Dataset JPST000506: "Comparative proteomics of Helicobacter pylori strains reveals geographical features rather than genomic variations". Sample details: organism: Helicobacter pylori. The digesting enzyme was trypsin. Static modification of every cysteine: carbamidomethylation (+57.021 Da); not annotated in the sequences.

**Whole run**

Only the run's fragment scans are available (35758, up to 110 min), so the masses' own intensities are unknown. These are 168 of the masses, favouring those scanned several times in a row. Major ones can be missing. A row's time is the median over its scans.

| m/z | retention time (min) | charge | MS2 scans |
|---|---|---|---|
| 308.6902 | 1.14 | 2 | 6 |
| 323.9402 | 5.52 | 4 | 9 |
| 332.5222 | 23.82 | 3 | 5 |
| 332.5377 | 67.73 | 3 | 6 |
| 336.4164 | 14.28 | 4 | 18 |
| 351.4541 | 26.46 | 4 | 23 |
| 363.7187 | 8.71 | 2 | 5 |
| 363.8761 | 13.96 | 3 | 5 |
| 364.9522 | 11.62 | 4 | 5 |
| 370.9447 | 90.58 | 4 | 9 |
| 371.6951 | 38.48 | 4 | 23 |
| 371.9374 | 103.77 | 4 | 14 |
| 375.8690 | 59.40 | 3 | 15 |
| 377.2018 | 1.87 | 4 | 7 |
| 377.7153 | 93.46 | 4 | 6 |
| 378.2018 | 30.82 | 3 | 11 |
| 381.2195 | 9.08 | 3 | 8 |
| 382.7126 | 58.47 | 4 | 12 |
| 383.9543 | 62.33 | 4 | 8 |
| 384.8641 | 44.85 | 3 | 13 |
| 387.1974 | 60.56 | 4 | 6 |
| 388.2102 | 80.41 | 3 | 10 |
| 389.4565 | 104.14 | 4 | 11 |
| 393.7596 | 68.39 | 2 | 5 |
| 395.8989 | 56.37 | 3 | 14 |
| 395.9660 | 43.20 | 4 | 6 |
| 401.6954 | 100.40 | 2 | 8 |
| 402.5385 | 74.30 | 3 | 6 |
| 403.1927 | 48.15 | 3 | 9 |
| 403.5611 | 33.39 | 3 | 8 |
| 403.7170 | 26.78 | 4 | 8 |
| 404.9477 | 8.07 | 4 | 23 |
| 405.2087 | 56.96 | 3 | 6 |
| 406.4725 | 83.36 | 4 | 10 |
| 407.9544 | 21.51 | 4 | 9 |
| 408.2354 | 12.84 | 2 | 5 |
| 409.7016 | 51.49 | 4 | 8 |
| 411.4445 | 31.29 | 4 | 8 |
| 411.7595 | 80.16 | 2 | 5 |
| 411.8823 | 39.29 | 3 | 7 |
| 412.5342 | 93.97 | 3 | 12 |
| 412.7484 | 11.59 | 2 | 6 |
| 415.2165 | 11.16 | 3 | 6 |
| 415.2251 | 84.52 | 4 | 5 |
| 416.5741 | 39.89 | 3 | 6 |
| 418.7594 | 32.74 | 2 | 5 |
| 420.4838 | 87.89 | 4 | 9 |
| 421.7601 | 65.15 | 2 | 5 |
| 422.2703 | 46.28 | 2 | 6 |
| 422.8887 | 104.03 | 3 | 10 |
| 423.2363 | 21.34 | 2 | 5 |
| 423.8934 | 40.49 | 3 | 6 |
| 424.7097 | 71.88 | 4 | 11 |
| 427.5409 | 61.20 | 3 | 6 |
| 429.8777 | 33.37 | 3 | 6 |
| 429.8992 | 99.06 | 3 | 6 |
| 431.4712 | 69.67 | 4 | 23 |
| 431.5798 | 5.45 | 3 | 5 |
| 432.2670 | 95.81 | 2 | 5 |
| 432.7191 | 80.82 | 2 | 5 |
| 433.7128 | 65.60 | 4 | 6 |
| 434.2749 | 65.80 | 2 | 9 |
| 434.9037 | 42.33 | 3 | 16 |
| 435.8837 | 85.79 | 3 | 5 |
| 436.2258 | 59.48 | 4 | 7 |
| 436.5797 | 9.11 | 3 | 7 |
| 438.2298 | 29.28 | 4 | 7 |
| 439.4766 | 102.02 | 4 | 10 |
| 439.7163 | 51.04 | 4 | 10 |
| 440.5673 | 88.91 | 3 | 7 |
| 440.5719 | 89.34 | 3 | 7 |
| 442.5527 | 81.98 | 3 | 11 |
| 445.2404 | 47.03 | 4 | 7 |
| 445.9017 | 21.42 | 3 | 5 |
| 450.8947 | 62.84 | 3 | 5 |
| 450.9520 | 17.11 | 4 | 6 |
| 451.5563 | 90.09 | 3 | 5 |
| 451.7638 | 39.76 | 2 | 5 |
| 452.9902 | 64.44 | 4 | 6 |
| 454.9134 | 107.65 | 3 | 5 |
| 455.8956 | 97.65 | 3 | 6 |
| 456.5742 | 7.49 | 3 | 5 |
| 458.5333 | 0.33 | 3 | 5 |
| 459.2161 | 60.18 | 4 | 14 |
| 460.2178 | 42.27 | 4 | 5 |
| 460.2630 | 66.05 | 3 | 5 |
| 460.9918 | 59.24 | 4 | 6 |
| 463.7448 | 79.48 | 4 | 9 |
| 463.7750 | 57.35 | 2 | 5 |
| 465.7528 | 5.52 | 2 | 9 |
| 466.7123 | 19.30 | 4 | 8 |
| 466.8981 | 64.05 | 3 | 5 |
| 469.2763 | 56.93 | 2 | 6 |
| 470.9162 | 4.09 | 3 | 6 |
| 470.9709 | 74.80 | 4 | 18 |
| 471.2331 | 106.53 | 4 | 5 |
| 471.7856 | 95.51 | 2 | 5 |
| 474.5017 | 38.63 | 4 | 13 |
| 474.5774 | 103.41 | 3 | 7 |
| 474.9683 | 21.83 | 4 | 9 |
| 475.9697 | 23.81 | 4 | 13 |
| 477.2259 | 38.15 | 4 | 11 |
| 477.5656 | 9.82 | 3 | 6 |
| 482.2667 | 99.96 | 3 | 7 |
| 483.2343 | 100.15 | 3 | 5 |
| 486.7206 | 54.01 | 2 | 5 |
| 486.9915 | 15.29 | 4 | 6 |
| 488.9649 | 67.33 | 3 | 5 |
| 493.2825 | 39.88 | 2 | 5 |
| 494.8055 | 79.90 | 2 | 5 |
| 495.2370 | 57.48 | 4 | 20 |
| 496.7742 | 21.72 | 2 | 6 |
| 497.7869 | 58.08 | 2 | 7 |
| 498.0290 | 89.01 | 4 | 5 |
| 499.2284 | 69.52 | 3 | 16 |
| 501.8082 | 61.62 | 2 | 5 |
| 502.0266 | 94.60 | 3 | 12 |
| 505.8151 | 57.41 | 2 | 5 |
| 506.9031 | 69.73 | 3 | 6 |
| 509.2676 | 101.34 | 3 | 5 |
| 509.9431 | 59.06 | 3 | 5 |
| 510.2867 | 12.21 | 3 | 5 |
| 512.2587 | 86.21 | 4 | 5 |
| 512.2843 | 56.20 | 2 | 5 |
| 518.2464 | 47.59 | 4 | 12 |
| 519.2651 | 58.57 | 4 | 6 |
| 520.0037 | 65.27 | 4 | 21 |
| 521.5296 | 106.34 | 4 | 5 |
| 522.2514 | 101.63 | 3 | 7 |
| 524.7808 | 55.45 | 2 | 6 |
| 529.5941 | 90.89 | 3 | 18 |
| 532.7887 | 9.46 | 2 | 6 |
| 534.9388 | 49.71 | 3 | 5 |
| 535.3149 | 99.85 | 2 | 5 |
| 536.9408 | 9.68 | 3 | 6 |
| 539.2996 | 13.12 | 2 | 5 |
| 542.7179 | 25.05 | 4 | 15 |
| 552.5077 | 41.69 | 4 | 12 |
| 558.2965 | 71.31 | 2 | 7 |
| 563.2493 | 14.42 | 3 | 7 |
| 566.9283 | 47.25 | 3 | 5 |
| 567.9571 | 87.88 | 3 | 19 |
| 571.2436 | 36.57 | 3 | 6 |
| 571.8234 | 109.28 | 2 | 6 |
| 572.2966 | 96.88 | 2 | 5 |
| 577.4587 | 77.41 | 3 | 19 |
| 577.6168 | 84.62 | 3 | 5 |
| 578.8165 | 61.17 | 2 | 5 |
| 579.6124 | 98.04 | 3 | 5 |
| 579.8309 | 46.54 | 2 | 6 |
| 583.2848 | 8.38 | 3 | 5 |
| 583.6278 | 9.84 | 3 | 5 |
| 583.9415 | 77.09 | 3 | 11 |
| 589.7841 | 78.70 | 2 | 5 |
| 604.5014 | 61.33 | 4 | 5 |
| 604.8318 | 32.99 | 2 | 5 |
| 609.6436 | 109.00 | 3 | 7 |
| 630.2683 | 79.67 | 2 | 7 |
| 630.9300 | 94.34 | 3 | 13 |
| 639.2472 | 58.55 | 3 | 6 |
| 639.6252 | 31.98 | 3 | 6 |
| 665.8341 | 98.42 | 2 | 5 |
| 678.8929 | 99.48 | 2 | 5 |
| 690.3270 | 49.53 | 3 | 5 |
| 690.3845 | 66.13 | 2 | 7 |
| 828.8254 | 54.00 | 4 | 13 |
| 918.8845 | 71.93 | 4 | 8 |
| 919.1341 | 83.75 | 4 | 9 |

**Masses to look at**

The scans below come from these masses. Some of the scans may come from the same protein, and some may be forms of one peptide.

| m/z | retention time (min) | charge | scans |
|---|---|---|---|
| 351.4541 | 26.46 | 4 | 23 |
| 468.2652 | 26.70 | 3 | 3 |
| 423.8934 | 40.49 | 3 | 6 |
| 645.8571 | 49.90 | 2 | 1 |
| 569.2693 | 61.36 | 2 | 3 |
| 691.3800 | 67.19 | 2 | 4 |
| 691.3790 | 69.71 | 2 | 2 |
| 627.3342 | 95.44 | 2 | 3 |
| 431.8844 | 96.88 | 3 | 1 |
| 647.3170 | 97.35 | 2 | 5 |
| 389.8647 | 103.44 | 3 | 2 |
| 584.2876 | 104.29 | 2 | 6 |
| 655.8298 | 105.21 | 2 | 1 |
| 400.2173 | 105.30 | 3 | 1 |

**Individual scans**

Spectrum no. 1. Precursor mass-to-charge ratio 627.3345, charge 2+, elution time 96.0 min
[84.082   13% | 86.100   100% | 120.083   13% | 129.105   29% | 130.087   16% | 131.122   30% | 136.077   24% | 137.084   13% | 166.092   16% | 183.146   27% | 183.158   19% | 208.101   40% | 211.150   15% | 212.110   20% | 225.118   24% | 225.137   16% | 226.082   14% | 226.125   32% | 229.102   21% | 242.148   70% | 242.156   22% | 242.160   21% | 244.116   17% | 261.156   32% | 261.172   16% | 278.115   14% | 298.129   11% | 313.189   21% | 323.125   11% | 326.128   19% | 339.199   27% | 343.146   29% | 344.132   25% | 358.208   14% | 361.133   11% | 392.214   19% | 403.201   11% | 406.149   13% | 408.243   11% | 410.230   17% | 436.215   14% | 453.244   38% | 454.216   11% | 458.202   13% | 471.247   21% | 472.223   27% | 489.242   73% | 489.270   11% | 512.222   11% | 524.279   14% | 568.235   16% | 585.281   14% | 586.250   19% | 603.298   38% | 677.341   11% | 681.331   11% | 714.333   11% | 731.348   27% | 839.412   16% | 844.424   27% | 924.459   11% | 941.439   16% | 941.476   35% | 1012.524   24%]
Hits:
1. IQAPLQNPMNK: 99%
Explained peaks: 84.082 = Imm-K-17, 130.087 = y1-17, 242.148 = b2, 261.156 = y2, 313.189 = b3, 453.244 = internal PLQN, 471.247 = y8^2, 472.223 = y4-17, 489.242 = y4, 603.298 = y5, 714.333 = y6-17, 731.348 = y6, 844.424 = y7, 924.459 = y8-17, 941.476 = y8, 1012.524 = y9

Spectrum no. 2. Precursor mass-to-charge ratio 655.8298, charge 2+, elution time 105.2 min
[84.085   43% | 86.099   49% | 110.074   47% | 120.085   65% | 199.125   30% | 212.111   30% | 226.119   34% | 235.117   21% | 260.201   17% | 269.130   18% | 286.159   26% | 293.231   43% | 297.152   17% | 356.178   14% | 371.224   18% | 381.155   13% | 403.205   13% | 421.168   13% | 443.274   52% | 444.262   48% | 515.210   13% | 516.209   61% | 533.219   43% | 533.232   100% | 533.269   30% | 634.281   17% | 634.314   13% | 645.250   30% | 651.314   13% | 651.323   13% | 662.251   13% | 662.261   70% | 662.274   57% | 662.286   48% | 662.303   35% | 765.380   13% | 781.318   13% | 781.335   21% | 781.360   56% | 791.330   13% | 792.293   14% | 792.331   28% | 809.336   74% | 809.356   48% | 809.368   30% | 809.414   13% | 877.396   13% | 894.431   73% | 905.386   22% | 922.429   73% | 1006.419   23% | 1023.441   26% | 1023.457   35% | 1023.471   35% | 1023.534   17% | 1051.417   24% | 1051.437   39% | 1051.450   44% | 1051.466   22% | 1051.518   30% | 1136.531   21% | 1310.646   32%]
Hits:
1. RSSSDEFLEIK: 99%
Explained peaks: 86.099 = Imm-L/I, 260.201 = y2, 371.224 = y3-18, 516.209 = b5-17, 533.232 = b5, 634.281 = a6, 645.250 = b6-17, 662.274 = b6, 791.330 = b7-18, 792.331 = b7-17, 809.336 = b7, 894.431 = a8, 905.386 = b8-17, 922.429 = b8, 1023.471 = a9, 1051.466 = b9, 1136.531 = y10-18

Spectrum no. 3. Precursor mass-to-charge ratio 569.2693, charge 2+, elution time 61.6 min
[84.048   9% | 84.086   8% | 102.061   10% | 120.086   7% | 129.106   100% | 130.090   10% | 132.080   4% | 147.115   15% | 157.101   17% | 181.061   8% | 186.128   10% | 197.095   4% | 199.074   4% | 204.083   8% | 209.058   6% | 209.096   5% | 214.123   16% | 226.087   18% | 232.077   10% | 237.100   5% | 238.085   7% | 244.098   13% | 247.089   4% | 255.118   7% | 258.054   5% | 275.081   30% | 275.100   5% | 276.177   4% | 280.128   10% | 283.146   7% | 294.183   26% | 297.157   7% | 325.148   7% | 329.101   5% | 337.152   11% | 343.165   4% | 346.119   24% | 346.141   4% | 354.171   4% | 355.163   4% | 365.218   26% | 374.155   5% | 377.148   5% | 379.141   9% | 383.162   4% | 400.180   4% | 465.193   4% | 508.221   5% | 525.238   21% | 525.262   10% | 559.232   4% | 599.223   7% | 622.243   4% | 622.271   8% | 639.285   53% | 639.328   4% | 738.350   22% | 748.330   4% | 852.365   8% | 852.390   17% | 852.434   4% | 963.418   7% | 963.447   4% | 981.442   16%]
Hits:
1. GVENVNCAFK: 99%
Explained peaks: 147.115 = y1, 294.183 = y2, 365.218 = y3, 379.141 = internal CAF, 383.162 = b4-17, 400.180 = b4, 508.221 = y4-17, 525.238 = y4, 622.271 = y5-17, 639.285 = y5, 738.350 = y6, 852.390 = y7, 963.447 = y8-18, 981.442 = y8

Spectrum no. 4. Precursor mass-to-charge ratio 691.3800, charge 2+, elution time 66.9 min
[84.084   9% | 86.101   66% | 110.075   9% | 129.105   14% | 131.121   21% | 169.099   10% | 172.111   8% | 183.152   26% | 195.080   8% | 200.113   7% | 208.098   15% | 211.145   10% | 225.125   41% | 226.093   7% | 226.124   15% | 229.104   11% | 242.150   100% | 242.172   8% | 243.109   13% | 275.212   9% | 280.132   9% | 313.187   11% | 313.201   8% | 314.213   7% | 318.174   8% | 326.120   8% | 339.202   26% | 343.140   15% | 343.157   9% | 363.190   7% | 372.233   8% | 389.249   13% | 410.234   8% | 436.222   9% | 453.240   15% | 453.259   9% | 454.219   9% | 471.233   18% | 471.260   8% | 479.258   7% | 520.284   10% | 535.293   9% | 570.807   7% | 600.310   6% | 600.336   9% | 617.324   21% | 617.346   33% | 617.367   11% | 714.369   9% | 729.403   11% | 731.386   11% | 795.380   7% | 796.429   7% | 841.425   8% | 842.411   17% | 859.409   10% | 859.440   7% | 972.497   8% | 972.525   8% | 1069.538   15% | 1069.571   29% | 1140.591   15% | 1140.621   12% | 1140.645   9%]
Compared with scan 1, this peptide measures about 128.09 Da heavier. Recurring here: scan 1's b2 and b3. Moved by the same mass: scan 1's y2 to 389.249 (y3 here), y4 to 617.346 (y5 here), y5 to 731.386 (y6 here), y6 to 859.440 (y7 here), y7 to 972.525 (y8 here).
Hits:
1. IQAPLQNPMNKK: 99%
Explained peaks: 225.125 = b2-17, 242.150 = b2, 275.212 = y2, 313.187 = b3, 339.202 = internal PLQ, 343.140 = internal NPM, 389.249 = y3, 410.234 = b4, 520.284 = y4, 535.293 = y9^2, 570.807 = y10^2, 600.310 = y5-17, 617.346 = y5, 714.369 = y6-17, 731.386 = y6, 842.411 = y7-17, 859.440 = y7, 972.525 = y8, 1069.571 = y9, 1140.621 = y10

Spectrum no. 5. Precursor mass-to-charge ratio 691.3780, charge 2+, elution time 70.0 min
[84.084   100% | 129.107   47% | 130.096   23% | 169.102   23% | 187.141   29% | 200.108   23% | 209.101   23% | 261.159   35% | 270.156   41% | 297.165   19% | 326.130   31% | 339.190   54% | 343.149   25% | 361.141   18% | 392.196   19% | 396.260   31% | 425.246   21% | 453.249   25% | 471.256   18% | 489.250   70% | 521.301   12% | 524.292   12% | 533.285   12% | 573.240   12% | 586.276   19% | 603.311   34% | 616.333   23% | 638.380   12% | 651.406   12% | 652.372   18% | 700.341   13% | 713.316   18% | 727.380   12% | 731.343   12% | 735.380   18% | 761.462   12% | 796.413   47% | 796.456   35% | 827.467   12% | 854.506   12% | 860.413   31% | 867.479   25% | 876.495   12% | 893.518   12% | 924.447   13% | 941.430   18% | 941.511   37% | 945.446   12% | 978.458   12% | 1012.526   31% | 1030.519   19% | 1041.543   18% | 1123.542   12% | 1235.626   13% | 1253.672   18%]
Compared with scan 1, this peptide measures about 128.09 Da heavier. The peaks in common include that scan's y2, y4, y6, y8^2 and y9.
Hits:
1. KIQAPLQNPMNK: 99%
Explained peaks: 261.159 = y2, 392.196 = y3, 453.249 = internal PLQN, 471.256 = y8^2, 489.250 = y4, 521.301 = b5-17, 586.276 = y5-17, 651.406 = b6, 731.343 = y6, 761.462 = b7-18, 876.495 = b8-17, 893.518 = b8, 924.447 = y8-17, 1012.526 = y9, 1123.542 = y10-17, 1253.672 = y11

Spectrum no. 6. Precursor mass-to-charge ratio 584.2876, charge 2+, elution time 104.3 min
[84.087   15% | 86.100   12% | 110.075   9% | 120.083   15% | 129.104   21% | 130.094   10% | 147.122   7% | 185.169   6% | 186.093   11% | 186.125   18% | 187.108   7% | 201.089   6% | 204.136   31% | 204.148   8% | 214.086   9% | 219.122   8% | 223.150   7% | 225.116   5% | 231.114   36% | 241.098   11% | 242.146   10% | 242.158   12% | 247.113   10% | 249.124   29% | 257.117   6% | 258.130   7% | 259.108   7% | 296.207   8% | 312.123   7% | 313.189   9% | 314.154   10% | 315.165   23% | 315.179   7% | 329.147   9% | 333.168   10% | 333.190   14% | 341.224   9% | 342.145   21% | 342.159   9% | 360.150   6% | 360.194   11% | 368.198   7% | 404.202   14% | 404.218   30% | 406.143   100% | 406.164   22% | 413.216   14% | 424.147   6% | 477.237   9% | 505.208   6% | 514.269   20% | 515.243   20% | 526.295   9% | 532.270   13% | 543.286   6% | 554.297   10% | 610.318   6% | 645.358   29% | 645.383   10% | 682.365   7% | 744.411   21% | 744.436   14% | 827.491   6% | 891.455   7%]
Hits:
1. EFM(ox)VLQAEGK: 99%
Explained peaks: 120.083 = Imm-F, 129.104 = y1-18, 186.125 = y2-18, 187.108 = y2-17, 201.089 = internal AE, 204.136 = y2, 247.113 = internal M(ox)V, 249.124 = a2, 258.130 = y5-17^2, 259.108 = b2-18, 313.189 = internal LQA, 315.165 = y3-18, 329.147 = internal QAE, 360.194 = internal M(ox)VL, 404.218 = y4, 406.143 = b3-18, 424.147 = b3, 505.208 = b4-18, 514.269 = y5-18, 515.243 = y5-17, 532.270 = y5, 645.358 = y6, 744.436 = y7, 891.455 = y8

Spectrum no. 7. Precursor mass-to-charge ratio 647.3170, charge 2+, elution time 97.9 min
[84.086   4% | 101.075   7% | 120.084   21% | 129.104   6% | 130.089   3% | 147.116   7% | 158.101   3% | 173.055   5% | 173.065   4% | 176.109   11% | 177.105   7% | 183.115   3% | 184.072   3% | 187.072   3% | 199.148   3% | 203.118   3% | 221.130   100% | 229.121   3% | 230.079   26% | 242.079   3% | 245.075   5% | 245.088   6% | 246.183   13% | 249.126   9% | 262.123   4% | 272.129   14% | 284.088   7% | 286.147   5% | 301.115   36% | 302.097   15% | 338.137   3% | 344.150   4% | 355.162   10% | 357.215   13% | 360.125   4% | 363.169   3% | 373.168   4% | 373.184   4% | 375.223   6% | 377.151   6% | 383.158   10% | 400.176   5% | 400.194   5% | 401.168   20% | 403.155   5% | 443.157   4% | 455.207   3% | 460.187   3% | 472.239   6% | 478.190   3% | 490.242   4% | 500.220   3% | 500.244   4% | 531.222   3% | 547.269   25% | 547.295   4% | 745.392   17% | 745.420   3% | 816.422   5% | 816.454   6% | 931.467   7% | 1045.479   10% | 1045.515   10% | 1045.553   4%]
Hits:
1. TFNDAVVGDEVK: 99%
Explained peaks: 129.104 = y1-18, 221.130 = a2, 246.183 = y2, 249.126 = b2, 284.088 = internal GDE-18, 301.115 = internal NDA, 302.097 = internal GDE, 357.215 = y3-18, 363.169 = b3, 375.223 = y3, 401.168 = internal VGDE, 460.187 = b4-18, 472.239 = y4-18, 478.190 = b4, 490.242 = y4, 531.222 = b5-18, 547.269 = y5, 745.420 = y7, 816.454 = y8, 931.467 = y9, 1045.515 = y10

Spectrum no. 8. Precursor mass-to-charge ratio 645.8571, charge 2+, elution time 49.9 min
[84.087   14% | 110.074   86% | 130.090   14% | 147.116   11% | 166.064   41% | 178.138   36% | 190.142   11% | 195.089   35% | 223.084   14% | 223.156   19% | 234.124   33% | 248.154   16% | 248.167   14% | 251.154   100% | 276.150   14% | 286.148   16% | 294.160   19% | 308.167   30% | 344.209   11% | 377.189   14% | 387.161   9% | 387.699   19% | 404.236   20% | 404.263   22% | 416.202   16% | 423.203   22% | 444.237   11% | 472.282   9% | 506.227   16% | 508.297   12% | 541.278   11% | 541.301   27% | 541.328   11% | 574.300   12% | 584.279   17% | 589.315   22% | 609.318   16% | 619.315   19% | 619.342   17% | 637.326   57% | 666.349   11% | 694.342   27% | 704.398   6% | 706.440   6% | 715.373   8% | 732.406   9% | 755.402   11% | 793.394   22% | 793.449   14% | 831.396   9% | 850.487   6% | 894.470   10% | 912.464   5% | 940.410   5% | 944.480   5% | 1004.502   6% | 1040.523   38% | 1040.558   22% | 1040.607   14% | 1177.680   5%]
Hits:
1. IHGDLTLHGVTK: 99%
Explained peaks: 223.156 = a2, 248.154 = y2, 251.154 = b2, 308.167 = b3, 423.203 = b4, 444.237 = b8^2, 541.301 = y5, 589.315 = y11^2, 619.315 = b6-18, 637.326 = b6, 732.406 = b7-18, 944.480 = b9, 1040.558 = y10

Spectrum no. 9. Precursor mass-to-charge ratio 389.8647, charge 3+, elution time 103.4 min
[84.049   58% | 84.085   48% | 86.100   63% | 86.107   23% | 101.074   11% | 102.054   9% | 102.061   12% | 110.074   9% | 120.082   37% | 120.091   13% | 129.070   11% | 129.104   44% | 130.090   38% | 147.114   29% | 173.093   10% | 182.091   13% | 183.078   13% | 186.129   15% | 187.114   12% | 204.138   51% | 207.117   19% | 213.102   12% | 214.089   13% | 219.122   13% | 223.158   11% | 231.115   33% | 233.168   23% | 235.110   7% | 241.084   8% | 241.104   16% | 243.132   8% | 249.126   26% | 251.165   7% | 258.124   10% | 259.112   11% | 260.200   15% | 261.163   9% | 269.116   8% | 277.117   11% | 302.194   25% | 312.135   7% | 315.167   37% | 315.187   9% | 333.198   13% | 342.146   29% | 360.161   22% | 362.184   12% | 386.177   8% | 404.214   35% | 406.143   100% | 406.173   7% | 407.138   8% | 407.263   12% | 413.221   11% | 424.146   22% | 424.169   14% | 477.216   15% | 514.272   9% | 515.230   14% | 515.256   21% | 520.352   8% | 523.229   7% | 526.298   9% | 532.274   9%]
The same neutral mass as scan 6, at another charge. The peaks in common include scan 6's b3, y2, y4 and y5.
Hits:
1. EFM(ox)VLQAEGK: 99%
Explained peaks: 102.054 = a1, 120.082 = Imm-F, 129.104 = y1-18, 147.114 = y1, 204.138 = y2, 249.126 = a2, 258.124 = y5-17^2, 259.112 = b2-18, 277.117 = b2, 315.167 = y3-18, 404.214 = y4, 406.143 = b3-18, 424.146 = b3, 514.272 = y5-18, 515.256 = y5-17, 523.229 = b4, 532.274 = y5

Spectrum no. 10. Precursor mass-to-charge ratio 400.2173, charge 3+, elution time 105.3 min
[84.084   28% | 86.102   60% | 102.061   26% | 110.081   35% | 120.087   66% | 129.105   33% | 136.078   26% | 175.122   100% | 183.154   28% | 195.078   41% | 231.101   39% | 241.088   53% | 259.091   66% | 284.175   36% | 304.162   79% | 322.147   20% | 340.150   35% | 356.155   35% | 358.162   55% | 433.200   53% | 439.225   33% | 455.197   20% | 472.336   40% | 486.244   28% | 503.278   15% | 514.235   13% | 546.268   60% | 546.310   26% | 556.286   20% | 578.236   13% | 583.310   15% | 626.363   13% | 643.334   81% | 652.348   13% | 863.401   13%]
Hits:
1. EEVVVPIEER: 99%
Explained peaks: 175.122 = y1, 231.101 = a2, 259.091 = b2, 304.162 = y2, 340.150 = b3-18, 358.162 = b3, 433.200 = y3, 439.225 = b4-18, 643.334 = y5

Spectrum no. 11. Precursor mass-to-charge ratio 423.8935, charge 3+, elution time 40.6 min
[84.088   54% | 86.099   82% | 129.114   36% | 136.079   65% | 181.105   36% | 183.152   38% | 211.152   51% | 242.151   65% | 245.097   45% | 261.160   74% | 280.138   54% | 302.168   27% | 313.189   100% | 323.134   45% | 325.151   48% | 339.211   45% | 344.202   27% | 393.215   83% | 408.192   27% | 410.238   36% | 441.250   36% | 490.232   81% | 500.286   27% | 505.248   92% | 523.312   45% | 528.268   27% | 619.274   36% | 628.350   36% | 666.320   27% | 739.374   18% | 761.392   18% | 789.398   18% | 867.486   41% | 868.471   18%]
Against scan 1, the neutral mass is about 16.00 Da heavier. Recurring here: scan 1's b2, b3 and y2. Shifted by that mass: that scan's y4 to 505.248.
Hits:
1. IQAPLQNPM(ox)NK: 99%
Explained peaks: 242.151 = b2, 261.160 = y2, 313.189 = b3, 393.215 = b4-17, 408.192 = y3, 410.238 = b4, 441.250 = y4-64, 505.248 = y4

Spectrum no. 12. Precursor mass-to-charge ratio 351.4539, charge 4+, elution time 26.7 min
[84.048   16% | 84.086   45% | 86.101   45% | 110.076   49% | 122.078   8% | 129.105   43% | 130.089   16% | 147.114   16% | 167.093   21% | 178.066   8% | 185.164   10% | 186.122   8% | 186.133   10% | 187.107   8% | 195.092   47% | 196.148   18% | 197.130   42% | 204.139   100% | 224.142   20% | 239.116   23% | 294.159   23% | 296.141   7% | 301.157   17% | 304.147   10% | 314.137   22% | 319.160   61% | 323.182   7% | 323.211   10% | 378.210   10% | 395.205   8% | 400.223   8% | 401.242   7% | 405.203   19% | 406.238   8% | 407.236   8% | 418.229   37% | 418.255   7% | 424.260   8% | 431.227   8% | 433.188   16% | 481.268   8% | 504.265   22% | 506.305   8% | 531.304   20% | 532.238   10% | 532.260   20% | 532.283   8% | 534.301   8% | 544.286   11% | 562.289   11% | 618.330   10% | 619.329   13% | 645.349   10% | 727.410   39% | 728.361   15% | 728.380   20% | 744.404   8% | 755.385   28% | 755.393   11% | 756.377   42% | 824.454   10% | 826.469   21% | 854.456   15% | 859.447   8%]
Hits:
1. QLVTHGHVLVDGK: 99%
Explained peaks: 130.089 = y1-17, 147.114 = y1, 186.122 = y2-18, 187.107 = y2-17, 224.142 = b2-18, 319.160 = y3, 323.211 = b3-18, 395.205 = internal VTHG, 400.223 = y4-18, 418.229 = y4, 424.260 = b4-18, 481.268 = y9^2, 531.304 = y5, 534.301 = b10-17^2, 562.289 = b5-17, 618.330 = b6-18, 619.329 = b6-17, 755.393 = b7-18, 756.377 = b7-17, 824.454 = y8, 854.456 = b8-18

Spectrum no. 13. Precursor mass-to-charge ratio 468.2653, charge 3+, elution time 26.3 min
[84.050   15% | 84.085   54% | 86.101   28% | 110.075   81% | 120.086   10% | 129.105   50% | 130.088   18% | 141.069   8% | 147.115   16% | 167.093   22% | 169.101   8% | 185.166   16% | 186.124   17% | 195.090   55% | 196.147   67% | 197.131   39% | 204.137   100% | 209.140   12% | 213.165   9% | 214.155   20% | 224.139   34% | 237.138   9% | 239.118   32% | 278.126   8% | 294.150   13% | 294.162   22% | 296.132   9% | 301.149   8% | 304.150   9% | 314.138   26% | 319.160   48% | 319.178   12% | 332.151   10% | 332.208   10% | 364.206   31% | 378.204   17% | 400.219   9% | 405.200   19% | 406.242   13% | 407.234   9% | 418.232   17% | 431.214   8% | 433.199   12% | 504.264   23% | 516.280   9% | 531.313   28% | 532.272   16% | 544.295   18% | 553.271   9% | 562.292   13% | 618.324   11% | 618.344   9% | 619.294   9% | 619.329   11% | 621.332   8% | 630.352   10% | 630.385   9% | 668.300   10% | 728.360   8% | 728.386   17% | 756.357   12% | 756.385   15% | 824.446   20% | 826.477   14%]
Same neutral mass as scan 12, in a different charge state and at about the same time. Shared peaks include that scan's y1, y3, y4 and y5.
Hits:
1. QLVTHGHVLVDGK: 99%
Explained peaks: 129.105 = y1-18, 130.088 = y1-17, 147.115 = y1, 186.124 = y2-18, 204.137 = y2, 214.155 = a2, 224.139 = b2-18, 301.149 = y3-18, 319.160 = y3, 378.204 = b7-18^2, 400.219 = y4-18, 418.232 = y4, 431.214 = internal HGHV, 433.199 = internal THGH, 531.313 = y5, 562.292 = b5-17, 618.344 = b6-18, 619.329 = b6-17, 630.385 = y6, 756.385 = b7-17

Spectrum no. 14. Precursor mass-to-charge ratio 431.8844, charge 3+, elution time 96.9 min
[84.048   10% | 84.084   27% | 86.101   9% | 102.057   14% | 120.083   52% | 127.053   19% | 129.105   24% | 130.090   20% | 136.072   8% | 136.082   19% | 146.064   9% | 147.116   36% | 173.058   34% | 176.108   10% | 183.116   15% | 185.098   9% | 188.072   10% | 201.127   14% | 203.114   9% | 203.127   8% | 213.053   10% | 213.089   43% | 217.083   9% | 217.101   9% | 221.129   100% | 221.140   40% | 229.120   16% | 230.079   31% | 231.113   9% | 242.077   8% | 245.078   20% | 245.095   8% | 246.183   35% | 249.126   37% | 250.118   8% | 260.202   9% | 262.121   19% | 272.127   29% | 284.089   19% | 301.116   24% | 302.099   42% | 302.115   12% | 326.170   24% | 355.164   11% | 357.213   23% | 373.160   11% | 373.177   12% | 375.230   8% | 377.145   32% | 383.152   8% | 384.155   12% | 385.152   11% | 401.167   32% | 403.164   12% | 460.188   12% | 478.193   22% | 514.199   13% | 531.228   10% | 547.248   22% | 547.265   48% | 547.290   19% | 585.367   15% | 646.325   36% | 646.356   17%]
Same neutral mass as scan 7, in a different charge state. The peaks in common include scan 7's b2, b4, y2, y3 and y5.
Hits:
1. TFNDAVVGDEVK: 90%
Explained peaks: 102.057 = Imm-E, 120.083 = Imm-F, 129.105 = y1-18, 147.116 = y1, 221.129 = a2, 231.113 = b2-18, 246.183 = y2, 249.126 = b2, 272.127 = internal VGD, 284.089 = internal GDE-18, 301.116 = internal NDA, 302.099 = internal GDE, 357.213 = y3-18, 375.230 = y3, 377.145 = internal FND, 401.167 = internal VGDE, 460.188 = b4-18, 478.193 = b4, 531.228 = b5-18, 547.265 = y5, 646.356 = y6

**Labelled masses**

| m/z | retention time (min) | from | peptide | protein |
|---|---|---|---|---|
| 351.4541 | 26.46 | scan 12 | QLVTHGHVLVDGK | rpsD |
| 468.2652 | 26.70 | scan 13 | QLVTHGHVLVDGK | rpsD |
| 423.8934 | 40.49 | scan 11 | IQAPLQNPM(ox)NK | Polyisoprenoid-binding protein (A0A0J8GYW4) |
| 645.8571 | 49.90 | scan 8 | IHGDLTLHGVTK | Polyisoprenoid-binding protein (A0A0J8GYW4) |
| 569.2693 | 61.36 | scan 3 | GVENVNCAFK | rplY |
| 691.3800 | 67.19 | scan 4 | IQAPLQNPMNKK | Polyisoprenoid-binding protein (A0A0J8GYW4) |
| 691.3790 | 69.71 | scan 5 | KIQAPLQNPMNK | Polyisoprenoid-binding protein (A0A0J8GYW4) |
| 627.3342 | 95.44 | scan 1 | IQAPLQNPMNK | Polyisoprenoid-binding protein (A0A0J8GYW4) |
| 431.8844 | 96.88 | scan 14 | TFNDAVVGDEVK | Polyisoprenoid-binding protein (A0A0J8GYW4) |
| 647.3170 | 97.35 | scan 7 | TFNDAVVGDEVK | Polyisoprenoid-binding protein (A0A0J8GYW4) |
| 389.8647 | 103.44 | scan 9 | EFM(ox)VLQAEGK | Polyisoprenoid-binding protein (A0A0J8GYW4) |
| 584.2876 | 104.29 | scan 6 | EFM(ox)VLQAEGK | Polyisoprenoid-binding protein (A0A0J8GYW4) |
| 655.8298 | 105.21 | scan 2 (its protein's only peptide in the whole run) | RSSSDEFLEIK | Restriction endonuclease (A0A2A6XED4) (rests on one peptide) |
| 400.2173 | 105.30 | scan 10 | EEVVVPIEER | rpsD |

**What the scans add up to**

- Scans 1, 4, 5, 6, 7, 8, 9, 11 and 14: 6 peptides of Polyisoprenoid-binding protein (HK440_07125, A0A0J8GYW4). These scans cover residues 110-121, 128-150 and 161-172 of its 182 residues.
- Scans 10, 12 and 13: 2 peptides of Small ribosomal subunit protein uS4 (rpsD, P56011). These scans cover residues 118-130 and 191-200 of its 208 residues.